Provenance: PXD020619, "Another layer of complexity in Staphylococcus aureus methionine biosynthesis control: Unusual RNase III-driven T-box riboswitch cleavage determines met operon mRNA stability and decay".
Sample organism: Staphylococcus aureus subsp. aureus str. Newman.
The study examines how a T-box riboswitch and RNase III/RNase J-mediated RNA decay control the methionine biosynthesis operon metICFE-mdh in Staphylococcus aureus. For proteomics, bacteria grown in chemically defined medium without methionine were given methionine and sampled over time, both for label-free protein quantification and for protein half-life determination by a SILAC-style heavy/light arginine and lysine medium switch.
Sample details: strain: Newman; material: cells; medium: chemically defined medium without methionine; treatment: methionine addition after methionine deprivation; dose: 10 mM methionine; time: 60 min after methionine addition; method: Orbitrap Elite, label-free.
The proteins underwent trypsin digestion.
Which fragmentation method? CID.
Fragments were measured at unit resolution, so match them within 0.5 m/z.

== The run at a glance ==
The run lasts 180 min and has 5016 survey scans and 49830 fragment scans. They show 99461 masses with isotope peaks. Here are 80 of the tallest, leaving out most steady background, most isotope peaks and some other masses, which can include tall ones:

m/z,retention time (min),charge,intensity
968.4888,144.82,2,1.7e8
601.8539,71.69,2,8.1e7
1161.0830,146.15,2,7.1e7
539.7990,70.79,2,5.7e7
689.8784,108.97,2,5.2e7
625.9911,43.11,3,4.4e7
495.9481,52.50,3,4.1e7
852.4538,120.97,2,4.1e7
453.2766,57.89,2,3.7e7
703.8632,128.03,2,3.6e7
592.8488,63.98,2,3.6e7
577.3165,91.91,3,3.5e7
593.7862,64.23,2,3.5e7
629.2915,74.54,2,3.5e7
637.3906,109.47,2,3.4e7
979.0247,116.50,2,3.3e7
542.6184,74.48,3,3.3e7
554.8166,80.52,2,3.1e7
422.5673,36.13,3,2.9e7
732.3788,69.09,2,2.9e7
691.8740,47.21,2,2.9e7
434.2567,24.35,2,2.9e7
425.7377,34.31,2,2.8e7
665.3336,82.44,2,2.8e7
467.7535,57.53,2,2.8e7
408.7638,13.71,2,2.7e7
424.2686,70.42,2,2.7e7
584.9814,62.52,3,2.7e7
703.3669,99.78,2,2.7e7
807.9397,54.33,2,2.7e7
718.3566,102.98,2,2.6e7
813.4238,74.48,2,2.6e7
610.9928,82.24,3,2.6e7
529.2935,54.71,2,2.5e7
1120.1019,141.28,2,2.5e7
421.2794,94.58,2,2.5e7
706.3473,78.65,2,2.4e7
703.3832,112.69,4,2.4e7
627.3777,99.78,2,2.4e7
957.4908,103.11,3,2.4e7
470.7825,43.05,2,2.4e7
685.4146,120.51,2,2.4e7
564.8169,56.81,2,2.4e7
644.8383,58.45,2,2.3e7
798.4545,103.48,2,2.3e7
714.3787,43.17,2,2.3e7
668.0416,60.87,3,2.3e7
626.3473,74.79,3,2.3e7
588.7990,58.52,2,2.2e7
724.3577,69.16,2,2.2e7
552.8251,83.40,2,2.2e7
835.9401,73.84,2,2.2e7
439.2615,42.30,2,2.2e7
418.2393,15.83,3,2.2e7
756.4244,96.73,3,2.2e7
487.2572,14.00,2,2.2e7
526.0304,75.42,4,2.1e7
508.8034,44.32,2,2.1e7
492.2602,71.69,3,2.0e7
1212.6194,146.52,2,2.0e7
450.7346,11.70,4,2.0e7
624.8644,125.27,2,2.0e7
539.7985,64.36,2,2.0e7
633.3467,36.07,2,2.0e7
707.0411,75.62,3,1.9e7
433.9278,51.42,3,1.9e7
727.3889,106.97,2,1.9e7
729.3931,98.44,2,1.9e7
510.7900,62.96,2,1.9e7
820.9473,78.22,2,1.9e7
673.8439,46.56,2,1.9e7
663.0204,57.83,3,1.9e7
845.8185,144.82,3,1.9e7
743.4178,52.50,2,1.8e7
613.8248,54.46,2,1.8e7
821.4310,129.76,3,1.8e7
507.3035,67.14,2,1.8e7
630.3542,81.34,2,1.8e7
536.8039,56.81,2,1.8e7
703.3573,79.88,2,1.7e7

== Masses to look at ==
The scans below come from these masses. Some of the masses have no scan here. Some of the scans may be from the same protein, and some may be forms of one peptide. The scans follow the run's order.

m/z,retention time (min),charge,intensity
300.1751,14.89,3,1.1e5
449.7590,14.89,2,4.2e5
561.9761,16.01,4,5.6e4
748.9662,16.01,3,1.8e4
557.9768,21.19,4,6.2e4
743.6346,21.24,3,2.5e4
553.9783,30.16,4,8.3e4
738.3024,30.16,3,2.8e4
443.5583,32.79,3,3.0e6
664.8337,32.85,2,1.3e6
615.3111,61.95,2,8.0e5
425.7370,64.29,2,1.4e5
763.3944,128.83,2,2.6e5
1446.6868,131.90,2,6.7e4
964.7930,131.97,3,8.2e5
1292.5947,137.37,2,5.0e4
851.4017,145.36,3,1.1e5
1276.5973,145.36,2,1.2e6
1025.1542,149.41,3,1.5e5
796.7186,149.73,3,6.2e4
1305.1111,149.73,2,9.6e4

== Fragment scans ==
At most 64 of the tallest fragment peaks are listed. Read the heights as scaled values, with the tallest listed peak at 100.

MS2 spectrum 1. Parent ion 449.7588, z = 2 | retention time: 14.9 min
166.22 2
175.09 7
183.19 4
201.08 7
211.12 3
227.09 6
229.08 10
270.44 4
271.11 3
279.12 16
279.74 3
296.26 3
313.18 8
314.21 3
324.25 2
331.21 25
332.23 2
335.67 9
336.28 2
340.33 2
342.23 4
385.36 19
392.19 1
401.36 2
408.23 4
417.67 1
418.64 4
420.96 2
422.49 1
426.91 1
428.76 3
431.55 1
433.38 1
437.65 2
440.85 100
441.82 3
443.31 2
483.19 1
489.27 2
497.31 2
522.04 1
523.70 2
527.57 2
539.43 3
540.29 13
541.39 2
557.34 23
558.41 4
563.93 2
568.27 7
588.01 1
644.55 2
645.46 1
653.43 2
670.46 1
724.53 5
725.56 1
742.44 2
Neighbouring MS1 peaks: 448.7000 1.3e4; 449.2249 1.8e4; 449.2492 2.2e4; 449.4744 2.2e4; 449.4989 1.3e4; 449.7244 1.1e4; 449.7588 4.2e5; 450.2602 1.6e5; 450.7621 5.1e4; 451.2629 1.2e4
Peptide candidates:
  EVIPERR (confidence 99%)
Ions assigned:
- 440.85: precursor-H2O^2
- 331.21: y2
- 557.34: y4
- 385.36: y6^2
- 279.12: y4^2
- 540.29: y4-NH3 or a5
- 229.08: b2
- 335.67: y5^2
- 313.18: y2-H2O
- 568.27: b5
- 175.09: y1
- 201.08: a2
- 724.53: b6
- 342.23: b3
- 558.41: y4 iso1
- 211.12: b2-H2O
- 653.43: y5-NH3
- 443.31: y3-NH3
- 725.56: b6 iso1

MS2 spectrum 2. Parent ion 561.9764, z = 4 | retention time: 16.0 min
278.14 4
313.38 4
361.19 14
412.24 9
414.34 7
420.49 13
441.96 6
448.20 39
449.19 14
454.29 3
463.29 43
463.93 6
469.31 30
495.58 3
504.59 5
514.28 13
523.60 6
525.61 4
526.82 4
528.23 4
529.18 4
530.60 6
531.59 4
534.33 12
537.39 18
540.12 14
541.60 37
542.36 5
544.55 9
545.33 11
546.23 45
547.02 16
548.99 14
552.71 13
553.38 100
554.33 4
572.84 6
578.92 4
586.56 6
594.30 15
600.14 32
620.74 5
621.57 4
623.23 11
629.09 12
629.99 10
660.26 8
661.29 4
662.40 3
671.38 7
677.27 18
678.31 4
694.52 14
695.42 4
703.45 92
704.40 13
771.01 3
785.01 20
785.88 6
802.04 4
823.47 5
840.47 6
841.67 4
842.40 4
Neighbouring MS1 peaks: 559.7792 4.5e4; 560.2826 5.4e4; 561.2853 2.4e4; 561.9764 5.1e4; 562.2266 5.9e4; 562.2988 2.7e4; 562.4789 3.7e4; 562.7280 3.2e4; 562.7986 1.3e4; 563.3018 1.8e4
Peptide candidates:
  HM[+15.9949]HGFGSHTYSM[+15.9949]YNDSGER (confidence 99%)
Ions assigned:
- 703.45: b12^2 or y18^3
- 546.23: y5-NH3
- 448.20: y4
- 600.14: b15^3
- 469.31: b12^3
- 785.01: b13^2
- 677.27: y6
- 361.19: y3
- 449.19: y4 iso1
- 694.52: b12-H2O^2
- 420.49: b11^3 or y7^2
- 660.26: y6-NH3
- 840.47: y7
- 678.31: y6 iso1
- 661.29: y6-NH3 iso1
- 841.67: y7 iso1

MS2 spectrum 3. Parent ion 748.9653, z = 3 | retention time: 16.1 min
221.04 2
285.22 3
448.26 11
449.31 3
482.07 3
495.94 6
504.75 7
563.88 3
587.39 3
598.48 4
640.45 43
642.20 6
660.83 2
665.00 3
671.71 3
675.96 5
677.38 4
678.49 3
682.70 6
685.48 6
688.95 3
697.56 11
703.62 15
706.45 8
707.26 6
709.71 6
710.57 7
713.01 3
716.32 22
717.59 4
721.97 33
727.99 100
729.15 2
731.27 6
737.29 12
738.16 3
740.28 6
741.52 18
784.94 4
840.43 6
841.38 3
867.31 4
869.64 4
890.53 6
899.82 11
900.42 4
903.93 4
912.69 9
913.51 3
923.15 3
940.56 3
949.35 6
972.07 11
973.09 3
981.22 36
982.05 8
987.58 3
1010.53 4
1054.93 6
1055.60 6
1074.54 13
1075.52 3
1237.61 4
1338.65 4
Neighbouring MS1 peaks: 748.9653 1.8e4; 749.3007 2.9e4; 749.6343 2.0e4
The same neutral mass as scan 2, at another charge and at about the same time. The peaks in common include scan 2's b13^2, y4, y6 and y7.
Peptide candidates:
  HM[+15.9949]HGFGSHTYSM[+15.9949]YNDSGER (confidence 99%)
Ions assigned:
- 981.22: y17^2
- 703.62: b12^2 or y18^3
- 1074.54: y9
- 899.82: b15^2
- 448.26: y4
- 697.56: y18-H2O^3
- 912.69: y16^2
- 504.75: b9^2
- 840.43: y7
- 784.94: b13^2
- 1237.61: y10
- 677.38: y6
- 1338.65: y11
- 449.31: y4 iso1
- 841.38: y7 iso1
- 987.58: y8
- 1075.52: y9 iso1
- 285.22: b2

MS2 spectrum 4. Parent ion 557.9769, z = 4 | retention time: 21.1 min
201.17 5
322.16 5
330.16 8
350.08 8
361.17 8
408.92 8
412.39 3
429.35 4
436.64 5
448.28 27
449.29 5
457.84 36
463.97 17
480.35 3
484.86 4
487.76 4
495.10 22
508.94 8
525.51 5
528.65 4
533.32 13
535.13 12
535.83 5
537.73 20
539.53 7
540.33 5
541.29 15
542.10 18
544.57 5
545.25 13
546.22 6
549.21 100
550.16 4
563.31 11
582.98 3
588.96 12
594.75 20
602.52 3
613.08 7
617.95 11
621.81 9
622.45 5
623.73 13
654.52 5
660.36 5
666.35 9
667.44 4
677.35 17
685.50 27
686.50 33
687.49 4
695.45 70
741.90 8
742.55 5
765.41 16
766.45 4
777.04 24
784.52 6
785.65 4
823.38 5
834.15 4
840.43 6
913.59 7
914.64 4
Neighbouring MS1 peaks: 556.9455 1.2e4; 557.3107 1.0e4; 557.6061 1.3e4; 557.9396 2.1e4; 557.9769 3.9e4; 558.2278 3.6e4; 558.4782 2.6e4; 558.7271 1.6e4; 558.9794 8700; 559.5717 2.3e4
Relative to scan 3, the neutral mass is about 16.00 Da lighter. The peaks in common include that scan's y4, y6 and y7. Moved by the same mass, divided by the ion's charge: that scan's b13^2 to 777.04.
Peptide candidates:
  HMHGFGSHTYSM[+15.9949]YNDSGER (confidence 95%)
Ions assigned:
- 695.45: b12^2
- 686.50: b12-H2O^2
- 448.28: y4
- 777.04: b13^2
- 594.75: b15^3
- 537.73: y9^2
- 677.35: y6
- 463.97: b12^3
- 545.25: y5-H2O
- 623.73: b16^3
- 563.31: y5
- 621.81: b11^2
- 361.17: y3
- 840.43: y7
- 823.38: y7-NH3
- 449.29: y4 iso1

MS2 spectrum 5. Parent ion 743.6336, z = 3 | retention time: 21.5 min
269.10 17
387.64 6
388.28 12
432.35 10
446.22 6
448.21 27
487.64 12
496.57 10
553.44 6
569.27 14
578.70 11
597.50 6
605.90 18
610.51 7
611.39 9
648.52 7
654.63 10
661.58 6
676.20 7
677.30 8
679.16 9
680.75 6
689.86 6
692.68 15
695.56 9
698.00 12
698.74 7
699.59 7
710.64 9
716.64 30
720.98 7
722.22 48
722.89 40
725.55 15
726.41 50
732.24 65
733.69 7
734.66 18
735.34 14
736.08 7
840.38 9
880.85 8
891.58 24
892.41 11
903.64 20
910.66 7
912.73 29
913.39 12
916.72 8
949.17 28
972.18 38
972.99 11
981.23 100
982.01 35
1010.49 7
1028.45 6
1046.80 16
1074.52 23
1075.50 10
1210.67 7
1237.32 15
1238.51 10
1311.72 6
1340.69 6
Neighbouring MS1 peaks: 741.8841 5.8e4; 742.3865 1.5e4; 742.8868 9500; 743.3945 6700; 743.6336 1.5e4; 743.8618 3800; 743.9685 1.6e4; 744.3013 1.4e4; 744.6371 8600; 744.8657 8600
The same neutral mass as scan 4, in a different charge state and at about the same time. Shared peaks include that scan's b12^2, y4, y6 and y7.
Peptide candidates:
  HMHGFGSHTYSM[+15.9949]YNDSGER (confidence 99%)
Ions assigned:
- 981.23: y17^2
- 726.41: a7
- 912.73: y16^2
- 448.21: y4
- 891.58: b15^2
- 1074.52: y9
- 269.10: b2
- 1046.80: y18^2
- 1237.32: y10
- 569.27: b10-H2O^2
- 388.28: b3-H2O
- 698.00: y18^3
- 487.64: b9-H2O^2
- 578.70: b10^2
- 496.57: b9^2
- 654.63: y17^3
- 1075.50: y9 iso1
- 1238.51: y10 iso1
- 840.38: y7
- 695.56: b12^2
- 677.30: y6

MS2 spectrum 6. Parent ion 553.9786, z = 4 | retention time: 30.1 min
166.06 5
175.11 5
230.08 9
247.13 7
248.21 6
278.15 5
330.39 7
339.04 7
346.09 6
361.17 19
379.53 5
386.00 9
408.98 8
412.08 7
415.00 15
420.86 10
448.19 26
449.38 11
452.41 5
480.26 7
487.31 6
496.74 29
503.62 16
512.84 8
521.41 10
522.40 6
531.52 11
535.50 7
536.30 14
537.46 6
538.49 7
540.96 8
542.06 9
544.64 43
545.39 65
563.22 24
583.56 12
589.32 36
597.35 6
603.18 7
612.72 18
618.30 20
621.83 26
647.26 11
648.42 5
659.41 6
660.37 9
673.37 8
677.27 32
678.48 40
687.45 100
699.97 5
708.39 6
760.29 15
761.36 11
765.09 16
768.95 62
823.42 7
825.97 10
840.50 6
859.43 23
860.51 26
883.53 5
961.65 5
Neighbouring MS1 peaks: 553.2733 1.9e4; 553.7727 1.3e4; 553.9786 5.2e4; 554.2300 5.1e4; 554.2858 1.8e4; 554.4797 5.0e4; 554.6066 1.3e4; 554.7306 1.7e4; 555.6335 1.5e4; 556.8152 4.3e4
Relative to scan 4, the neutral mass is about 15.99 Da lighter. Shared peaks include that scan's b11^2, y3, y4, y5, y6 and y7. Shifted by that mass, divided by the ion's charge: scan 4's b12^2 to 687.45, b13^2 to 768.95, b15^3 to 589.32, b16^3 to 618.30.
Peptide candidates:
  HMHGFGSHTYSMYNDSGER (confidence 99%)
Ions assigned:
- 687.45: b12^2
- 768.95: b13^2
- 678.48: b12-H2O^2
- 589.32: b15^3
- 677.27: y6
- 496.74: b9^2
- 621.83: b11^2
- 448.19: y4
- 563.22: y5
- 618.30: b16^3
- 361.17: y3
- 415.00: b11^3
- 420.86: y7^2
- 825.97: b14^2
- 386.00: b10^3
- 840.50: y7
- 175.11: y1
- 883.53: b15^2

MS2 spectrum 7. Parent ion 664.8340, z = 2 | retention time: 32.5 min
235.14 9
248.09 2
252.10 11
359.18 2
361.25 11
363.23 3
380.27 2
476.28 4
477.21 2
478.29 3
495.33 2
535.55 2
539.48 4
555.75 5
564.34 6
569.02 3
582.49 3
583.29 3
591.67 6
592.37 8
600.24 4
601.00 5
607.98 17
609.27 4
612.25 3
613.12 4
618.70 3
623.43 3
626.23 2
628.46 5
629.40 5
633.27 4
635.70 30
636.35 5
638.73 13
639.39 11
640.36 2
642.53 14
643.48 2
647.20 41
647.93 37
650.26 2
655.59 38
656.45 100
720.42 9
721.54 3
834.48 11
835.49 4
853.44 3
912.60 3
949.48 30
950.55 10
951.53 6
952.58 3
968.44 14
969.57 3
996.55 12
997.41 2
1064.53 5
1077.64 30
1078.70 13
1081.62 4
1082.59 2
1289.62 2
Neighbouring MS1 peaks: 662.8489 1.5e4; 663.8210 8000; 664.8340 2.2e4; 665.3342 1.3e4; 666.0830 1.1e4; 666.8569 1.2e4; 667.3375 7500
Peptide candidates:
  NHKDNPFDLTK (confidence 99%)
Ions assigned:
- 655.59: precursor-H2O^2
- 949.48: y8
- 1077.64: y9
- 607.98: y10^2
- 968.44: b8
- 1078.70: y9 iso1
- 361.25: y3
- 834.48: y7
- 252.10: b2
- 950.55: y8 iso1
- 720.42: y6
- 235.14: b2-NH3
- 1064.53: b9-NH3
- 476.28: y4
- 539.48: y9^2
- 609.27: b5
- 1081.62: b9
- 969.57: b8 iso1
- 478.29: b4-NH3
- 623.43: y5
- 721.54: y6 iso1
- 853.44: b7
- 363.23: b3-NH3
- 495.33: b4
- 248.09: y2
- 1082.59: b9 iso1
- 380.27: b3

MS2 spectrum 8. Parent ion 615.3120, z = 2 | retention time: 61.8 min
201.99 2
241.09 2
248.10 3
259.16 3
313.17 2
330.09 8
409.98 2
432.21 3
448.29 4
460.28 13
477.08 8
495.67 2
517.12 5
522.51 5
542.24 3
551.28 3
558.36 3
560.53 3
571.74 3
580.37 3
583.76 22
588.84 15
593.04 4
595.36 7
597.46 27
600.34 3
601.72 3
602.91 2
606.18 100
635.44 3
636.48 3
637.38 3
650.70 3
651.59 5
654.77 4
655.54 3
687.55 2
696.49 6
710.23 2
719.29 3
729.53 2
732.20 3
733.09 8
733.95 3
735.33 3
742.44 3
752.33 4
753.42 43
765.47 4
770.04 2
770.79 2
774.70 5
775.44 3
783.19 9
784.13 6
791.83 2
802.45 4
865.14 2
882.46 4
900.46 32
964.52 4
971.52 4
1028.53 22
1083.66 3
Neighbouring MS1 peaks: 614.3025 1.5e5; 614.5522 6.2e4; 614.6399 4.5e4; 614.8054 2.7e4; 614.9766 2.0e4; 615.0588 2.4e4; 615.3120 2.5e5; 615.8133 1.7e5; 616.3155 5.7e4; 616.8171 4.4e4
Peptide candidates:
  [+57.0215]-GSGAFGTFTVTK (confidence 75%)
Ions assigned:
- 606.18: precursor-H2O^2
- 753.42: y7
- 900.46: y8
- 1028.53: y10
- 460.28: b5-NH3
- 330.09: b4
- 595.36: y5
- 696.49: y6
- 448.29: y4
- 882.46: y8-H2O
- 964.52: b10-H2O
- 971.52: y9
- 248.10: y2
- 259.16: b3
- 735.33: y7-H2O
- 201.99: b2
- 241.09: b3-H2O

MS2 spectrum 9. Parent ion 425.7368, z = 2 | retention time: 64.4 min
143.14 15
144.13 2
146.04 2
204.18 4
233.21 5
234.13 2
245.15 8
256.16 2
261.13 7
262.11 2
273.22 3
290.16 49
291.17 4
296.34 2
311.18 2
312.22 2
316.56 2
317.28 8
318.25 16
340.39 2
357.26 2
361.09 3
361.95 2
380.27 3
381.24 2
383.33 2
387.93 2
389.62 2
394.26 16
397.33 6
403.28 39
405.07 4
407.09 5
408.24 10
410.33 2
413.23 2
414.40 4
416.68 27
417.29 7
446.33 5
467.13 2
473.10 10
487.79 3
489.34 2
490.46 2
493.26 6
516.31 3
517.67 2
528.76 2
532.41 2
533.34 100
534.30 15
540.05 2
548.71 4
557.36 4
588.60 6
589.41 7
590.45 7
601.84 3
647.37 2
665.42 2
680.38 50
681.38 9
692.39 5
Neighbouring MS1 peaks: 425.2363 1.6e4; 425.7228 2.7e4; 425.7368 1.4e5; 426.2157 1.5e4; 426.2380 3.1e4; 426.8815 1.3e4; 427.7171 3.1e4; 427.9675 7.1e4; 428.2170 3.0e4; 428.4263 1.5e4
Peptide candidates:
  [+57.0215]-IFSEIGK (confidence 85%)
Ions assigned:
- 533.34: y5
- 680.38: y6
- 290.16: a2
- 416.68: precursor-H2O^2
- 318.25: b2
- 143.14: a1
- 681.38: y6 iso1
- 317.28: y3
- 446.33: y4
- 204.18: y2
- 647.37: b5

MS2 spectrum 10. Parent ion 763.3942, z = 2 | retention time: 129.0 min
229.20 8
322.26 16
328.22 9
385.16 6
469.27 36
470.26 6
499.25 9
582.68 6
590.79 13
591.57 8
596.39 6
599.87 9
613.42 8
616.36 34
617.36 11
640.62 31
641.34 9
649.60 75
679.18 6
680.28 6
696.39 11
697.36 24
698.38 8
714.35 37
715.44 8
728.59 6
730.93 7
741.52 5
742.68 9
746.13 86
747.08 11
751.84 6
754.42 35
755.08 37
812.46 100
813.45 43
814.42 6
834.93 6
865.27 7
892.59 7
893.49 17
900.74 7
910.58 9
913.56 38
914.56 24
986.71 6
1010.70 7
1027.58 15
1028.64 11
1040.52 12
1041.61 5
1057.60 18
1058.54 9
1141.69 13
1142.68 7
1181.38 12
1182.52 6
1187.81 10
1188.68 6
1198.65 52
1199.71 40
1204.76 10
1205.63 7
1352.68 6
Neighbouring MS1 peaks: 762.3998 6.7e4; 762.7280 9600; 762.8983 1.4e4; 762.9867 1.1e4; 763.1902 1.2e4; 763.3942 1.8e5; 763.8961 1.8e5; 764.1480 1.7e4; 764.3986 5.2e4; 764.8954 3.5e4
Peptide candidates:
  DLVGNNTPVFFFR (confidence 99%)
Ions assigned:
- 812.46: y6
- 649.60: y11^2
- 1198.65: y10
- 813.45: y6 iso1
- 1199.71: y10 iso1
- 913.56: y7
- 714.35: b7
- 469.27: y3
- 754.42: precursor-H2O^2
- 616.36: y4
- 914.56: y7 iso1
- 697.36: b7-NH3 or y5-H2O
- 1057.60: b10
- 893.49: b9-NH3
- 322.26: y2
- 1027.58: y8
- 1141.69: y9
- 1040.52: b10-NH3
- 696.39: b7-H2O
- 1028.64: y8 iso1
- 617.36: y4 iso1
- 1204.76: b11
- 910.58: b9
- 499.25: b5
- 328.22: b3
- 599.87: y10^2
- 1058.54: b10 iso1
- 613.42: b6
- 715.44: y5
- 229.20: b2
- 1205.63: b11 iso1
- 892.59: b9-H2O
- 1142.68: y9 iso1
- 385.16: b4
- 470.26: y3 iso1
- 596.39: b6-NH3
- 1041.61: b10-NH3 iso1

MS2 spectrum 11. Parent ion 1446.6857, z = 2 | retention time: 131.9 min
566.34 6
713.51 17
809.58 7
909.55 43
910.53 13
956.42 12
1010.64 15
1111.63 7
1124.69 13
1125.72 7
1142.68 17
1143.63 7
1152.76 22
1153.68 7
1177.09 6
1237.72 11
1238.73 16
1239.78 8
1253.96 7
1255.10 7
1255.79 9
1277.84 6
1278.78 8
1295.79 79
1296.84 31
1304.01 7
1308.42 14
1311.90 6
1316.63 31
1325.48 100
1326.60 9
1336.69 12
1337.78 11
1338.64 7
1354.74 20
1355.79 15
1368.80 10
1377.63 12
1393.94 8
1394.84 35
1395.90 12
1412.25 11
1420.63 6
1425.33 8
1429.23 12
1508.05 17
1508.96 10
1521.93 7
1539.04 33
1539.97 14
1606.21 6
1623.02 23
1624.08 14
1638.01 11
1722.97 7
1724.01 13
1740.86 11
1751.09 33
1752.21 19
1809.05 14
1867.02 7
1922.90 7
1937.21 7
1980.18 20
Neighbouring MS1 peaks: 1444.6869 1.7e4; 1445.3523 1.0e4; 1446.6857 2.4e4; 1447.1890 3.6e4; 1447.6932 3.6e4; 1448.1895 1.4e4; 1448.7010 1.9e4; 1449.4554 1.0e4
Peptide candidates:
  FYTEEGNWDLVGNNTPVFFFRDPK (confidence 90%)
Ions assigned:
- 1325.48: b22^2
- 1751.09: y15
- 1539.04: y13
- 1152.76: y9
- 1354.74: b11
- 1752.21: y15 iso1
- 1142.68: b9
- 1238.73: b10-NH3
- 1010.64: b8-NH3
- 1355.79: b11 iso1
- 1539.97: y13 iso1
- 1124.69: b9-H2O
- 1336.69: b11-H2O
- 1740.86: b15
- 1237.72: b10-H2O
- 1638.01: y14
- 1255.79: b10
- 1239.78: b10-NH3 iso1
- 1125.72: b9-H2O iso1
- 1722.97: b15-H2O
- 1143.63: b9 iso1
- 1253.96: y10
- 809.58: y6
- 1153.68: y9 iso1
- 1521.93: y13-NH3
- 1255.10: y10 iso1

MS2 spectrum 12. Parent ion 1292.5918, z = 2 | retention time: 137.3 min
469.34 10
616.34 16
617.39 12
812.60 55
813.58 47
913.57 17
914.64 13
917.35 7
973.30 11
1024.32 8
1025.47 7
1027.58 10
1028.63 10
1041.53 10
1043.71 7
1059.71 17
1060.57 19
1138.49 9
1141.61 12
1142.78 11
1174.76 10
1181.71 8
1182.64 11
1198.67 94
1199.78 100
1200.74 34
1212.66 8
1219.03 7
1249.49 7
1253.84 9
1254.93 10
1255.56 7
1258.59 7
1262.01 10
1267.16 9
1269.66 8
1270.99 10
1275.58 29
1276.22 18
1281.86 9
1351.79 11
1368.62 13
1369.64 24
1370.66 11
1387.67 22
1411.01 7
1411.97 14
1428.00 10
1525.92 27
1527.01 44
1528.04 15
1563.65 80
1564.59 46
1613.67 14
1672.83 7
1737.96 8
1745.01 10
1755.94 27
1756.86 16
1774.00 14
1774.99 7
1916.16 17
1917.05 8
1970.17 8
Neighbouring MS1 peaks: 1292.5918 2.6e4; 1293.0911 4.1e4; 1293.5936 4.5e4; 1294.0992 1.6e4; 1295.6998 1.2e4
Relative to scan 10, this peptide measures about 1058.40 Da heavier. The peaks in common include that scan's y3, y4, y6, y7, y8, y9 and y10.
Peptide candidates:
  FYTEEGNW[+31.9898]DLVGNNTPVFFFR (confidence 80%)
Ions assigned:
- 1198.67: y10
- 812.60: y6
- 1525.92: y13
- 1755.94: b15-NH3
- 1369.64: b11-NH3
- 913.57: y7
- 1059.71: b8
- 1756.86: b15-NH3 iso1
- 616.34: y4
- 1368.62: b11-H2O
- 914.64: y7 iso1
- 1141.61: y9
- 1370.66: b11-NH3 iso1
- 1142.78: y9 iso1
- 1027.58: y8
- 1041.53: b8-H2O
- 469.34: y3
- 1174.76: b9
- 1181.71: y10-NH3
- 1269.66: b10-H2O
- 1219.03: y20^2
- 1411.01: y12

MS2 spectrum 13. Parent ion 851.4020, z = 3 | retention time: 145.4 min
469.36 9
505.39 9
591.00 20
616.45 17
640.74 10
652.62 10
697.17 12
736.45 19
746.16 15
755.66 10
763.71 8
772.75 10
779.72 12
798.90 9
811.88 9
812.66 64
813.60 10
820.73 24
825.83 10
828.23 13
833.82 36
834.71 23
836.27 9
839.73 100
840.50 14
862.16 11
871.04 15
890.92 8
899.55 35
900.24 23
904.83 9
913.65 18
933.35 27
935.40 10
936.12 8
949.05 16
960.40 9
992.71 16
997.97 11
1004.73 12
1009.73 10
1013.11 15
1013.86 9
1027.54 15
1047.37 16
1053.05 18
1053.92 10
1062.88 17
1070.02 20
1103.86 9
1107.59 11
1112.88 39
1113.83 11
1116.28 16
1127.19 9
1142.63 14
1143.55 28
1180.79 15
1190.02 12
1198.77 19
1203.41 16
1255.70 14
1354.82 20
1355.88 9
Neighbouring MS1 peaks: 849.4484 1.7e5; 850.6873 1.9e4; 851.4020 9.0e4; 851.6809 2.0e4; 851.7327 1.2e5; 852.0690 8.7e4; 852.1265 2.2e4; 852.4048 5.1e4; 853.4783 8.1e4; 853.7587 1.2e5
Against scan 11, this peptide measures about 340.17 Da lighter. Recurring here: scan 11's b9, b10 and b11. Moved by the same mass: that scan's y6 to 469.36 (y3 here), y9 to 812.66 (y6 here), y10 to 913.65 (y7 here), y13 to 1198.77 (y10 here).
Peptide candidates:
  FYTEEGNWDLVGNNTPVFFFR (confidence 90%)
Ions assigned:
- 812.66: y6
- 1112.88: y19-H2O^2
- 820.73: b14^2
- 1354.82: b11
- 1198.77: y10
- 913.65: y7
- 616.45: y4
- 1116.28: b19^2
- 1203.41: y20^2
- 1027.54: b8
- 871.04: b15^2
- 1255.70: b10
- 1142.63: b9
- 862.16: b15-H2O^2
- 813.60: y6 iso1
- 469.36: y3
- 1355.88: b11 iso1
- 763.71: y13^2 or b13^2

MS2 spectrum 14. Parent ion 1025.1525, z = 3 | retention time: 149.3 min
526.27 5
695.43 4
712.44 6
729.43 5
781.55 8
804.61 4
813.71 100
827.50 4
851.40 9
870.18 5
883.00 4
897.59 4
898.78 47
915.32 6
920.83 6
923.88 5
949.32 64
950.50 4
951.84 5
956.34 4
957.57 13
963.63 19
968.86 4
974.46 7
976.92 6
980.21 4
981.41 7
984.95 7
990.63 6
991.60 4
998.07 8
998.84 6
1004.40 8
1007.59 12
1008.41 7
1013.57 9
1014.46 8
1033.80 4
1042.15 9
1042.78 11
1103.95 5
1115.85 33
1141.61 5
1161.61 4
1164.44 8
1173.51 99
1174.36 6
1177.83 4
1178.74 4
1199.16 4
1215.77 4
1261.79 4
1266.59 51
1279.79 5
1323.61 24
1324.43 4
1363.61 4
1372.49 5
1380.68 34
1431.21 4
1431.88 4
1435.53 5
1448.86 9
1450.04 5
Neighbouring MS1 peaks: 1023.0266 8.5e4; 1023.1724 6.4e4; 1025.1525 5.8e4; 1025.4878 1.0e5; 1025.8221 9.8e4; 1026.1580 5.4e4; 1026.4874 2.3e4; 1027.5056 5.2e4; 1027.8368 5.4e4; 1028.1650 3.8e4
Peptide candidates:
  DAQNNWDFWTGLPEALHQVTILM[+15.9949]SDR (confidence 99%)
Ions assigned:
- 813.71: y14^2
- 1173.51: y20^2
- 949.32: y17^2
- 1266.59: y21^2 or b22-H2O^2
- 898.78: y16^2
- 1115.85: y19^2
- 1323.61: y22^2
- 963.63: y24^3 or a8
- 957.57: y24-H2O^3 or y24-NH3^3
- 1042.15: y18^2
- 1448.86: b12
- 851.40: y7
- 1164.44: y20-H2O^2 or y20-NH3^2
- 974.46: b8-NH3
- 526.27: b5-NH3
- 870.18: y15^2
- 729.43: b6
- 1450.04: b12 iso1
- 1215.77: y10

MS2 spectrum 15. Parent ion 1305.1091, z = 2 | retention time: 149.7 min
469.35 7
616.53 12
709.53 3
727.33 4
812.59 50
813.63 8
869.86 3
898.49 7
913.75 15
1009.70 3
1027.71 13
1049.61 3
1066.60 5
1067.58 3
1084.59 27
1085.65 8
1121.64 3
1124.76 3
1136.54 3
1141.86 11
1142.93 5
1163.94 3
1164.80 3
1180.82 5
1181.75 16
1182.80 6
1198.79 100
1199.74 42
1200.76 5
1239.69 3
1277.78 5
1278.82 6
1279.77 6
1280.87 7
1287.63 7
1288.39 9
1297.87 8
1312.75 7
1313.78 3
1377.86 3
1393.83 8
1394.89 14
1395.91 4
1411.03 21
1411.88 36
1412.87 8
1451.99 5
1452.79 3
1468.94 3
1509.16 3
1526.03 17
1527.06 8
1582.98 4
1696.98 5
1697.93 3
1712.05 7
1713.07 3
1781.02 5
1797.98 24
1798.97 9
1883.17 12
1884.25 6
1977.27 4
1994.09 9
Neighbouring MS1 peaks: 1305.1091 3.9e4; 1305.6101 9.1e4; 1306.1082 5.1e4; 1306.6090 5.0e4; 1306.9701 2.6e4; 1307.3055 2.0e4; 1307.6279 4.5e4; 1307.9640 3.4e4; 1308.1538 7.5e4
Against scan 13, the neutral mass is about 57.02 Da heavier. Shared peaks include scan 13's y4, y6, y7 and y10. Moved by the same mass: that scan's b8 to 1084.59, b10 to 1312.75, b11 to 1411.88.
Peptide candidates:
  [+57.0215]-FYTEEGNWDLVGNNTPVFFFR (confidence 65%)
Ions assigned:
- 1198.79: y10
- 812.59: y6
- 1411.88: b11
- 1084.59: b8
- 1797.98: b15
- 1411.03: y12
- 1526.03: y13
- 1181.75: b9-H2O or y10-NH3
- 913.75: y7
- 1394.89: b11-NH3
- 1027.71: y8
- 616.53: y4
- 1883.17: y16
- 1141.86: y9
- 1994.09: b17
- 1798.97: b15 iso1
- 1393.83: b11-H2O
- 813.63: y6 iso1
- 1527.06: y13 iso1
- 1085.65: b8 iso1
- 1297.87: y11
- 1412.87: b11 iso1
- 1280.87: y11-NH3
- 1712.05: y14
- 898.49: b7
- 1312.75: b10
- 1279.77: y11-H2O
- 1884.25: y16 iso1
- 1696.98: b14
- 1180.82: y10-H2O
- 1781.02: b15-NH3
- 1142.93: y9 iso1
- 1066.60: b8-H2O
- 1582.98: b13
- 1395.91: b11-NH3 iso1
- 709.53: b5-H2O
- 1713.07: y14 iso1
- 1468.94: b12
- 1697.93: b14 iso1
- 1124.76: y9-NH3
- 1121.64: y19^2
- 1009.70: y8-H2O
- 1313.78: b10 iso1

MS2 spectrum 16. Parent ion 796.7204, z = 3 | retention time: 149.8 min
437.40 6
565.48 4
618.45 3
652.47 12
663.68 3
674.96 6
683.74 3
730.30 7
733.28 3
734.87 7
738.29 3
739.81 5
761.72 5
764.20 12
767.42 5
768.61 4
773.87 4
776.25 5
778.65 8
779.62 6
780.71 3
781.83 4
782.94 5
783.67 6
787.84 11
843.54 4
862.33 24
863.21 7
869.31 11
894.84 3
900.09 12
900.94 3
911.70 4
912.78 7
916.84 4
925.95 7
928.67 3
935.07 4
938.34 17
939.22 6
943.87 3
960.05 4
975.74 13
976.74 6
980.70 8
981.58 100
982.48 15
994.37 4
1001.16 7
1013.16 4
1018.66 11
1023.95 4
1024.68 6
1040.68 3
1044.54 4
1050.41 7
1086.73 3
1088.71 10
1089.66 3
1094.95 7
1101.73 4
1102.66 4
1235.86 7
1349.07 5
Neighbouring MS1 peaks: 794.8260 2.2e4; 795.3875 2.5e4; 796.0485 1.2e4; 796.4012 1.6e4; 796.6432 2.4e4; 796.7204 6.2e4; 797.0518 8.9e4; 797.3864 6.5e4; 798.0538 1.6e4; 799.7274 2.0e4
Peptide candidates:
  [+57.0215]-GPLLMQDIYFLEQMSQFDR (confidence 35%)
Ions assigned:
- 652.47: y5
- 869.31: b14^2
- 1088.71: b9
- 912.78: b15^2
- 1235.86: b10
- 783.67: y6
- 437.40: y3
- 565.48: y4
- 911.70: y7
- 1040.68: y8
- 1089.66: b9 iso1

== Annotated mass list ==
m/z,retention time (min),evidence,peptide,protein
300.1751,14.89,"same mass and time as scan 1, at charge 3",EVIPERR,katA (or a close relative)
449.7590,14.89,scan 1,EVIPERR,katA (or a close relative)
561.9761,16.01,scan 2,HM[+15.9949]HGFGSHTYSM[+15.9949]YNDSGER,katA (or a close relative)
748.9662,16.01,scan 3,HM[+15.9949]HGFGSHTYSM[+15.9949]YNDSGER,katA (or a close relative)
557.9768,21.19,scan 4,HMHGFGSHTYSM[+15.9949]YNDSGER,katA (or a close relative)
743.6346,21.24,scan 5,HMHGFGSHTYSM[+15.9949]YNDSGER,katA (or a close relative)
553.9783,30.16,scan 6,HMHGFGSHTYSMYNDSGER,katA (or a close relative)
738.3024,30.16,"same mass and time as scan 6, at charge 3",HMHGFGSHTYSMYNDSGER,katA (or a close relative)
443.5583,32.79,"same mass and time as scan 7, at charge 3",NHKDNPFDLTK,katA (or a close relative)
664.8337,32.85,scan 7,NHKDNPFDLTK,katA (or a close relative)
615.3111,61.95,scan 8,[+57.0215]-GSGAFGTFTVTK (uncertain),"katA (or a close relative), if the peptide is right"
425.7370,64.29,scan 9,[+57.0215]-IFSEIGK,katA (or a close relative)
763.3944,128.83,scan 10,DLVGNNTPVFFFR,katA (or a close relative)
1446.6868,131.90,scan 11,FYTEEGNWDLVGNNTPVFFFRDPK,katA (or a close relative)
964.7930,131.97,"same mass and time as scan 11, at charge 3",FYTEEGNWDLVGNNTPVFFFRDPK,katA (or a close relative)
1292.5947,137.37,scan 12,FYTEEGNW[+31.9898]DLVGNNTPVFFFR (uncertain),"katA (or a close relative), if the peptide is right"
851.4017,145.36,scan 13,FYTEEGNWDLVGNNTPVFFFR,katA (or a close relative)
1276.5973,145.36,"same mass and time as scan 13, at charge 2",FYTEEGNWDLVGNNTPVFFFR,katA (or a close relative)
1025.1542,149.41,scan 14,DAQNNWDFWTGLPEALHQVTILM[+15.9949]SDR,katA (or a close relative)
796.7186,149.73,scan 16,[+57.0215]-GPLLMQDIYFLEQMSQFDR (only a guess),"katA (or a close relative), if the peptide is right"
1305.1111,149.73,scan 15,[+57.0215]-FYTEEGNWDLVGNNTPVFFFR (uncertain),"katA (or a close relative), if the peptide is right"

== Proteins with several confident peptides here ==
- Scans 1, 2, 3, 4, 5, 6, 7, 9, 10, 11, 13 and 14: 8 peptides of Catalase (katA, Q99UE2). These scans cover residues 48-54, 80-86, 117-140, 159-184, 192-210 and 272-282 of its 505 residues. Each could also come from a close relative. Scans 8, 12, 15 and 16 may belong here too.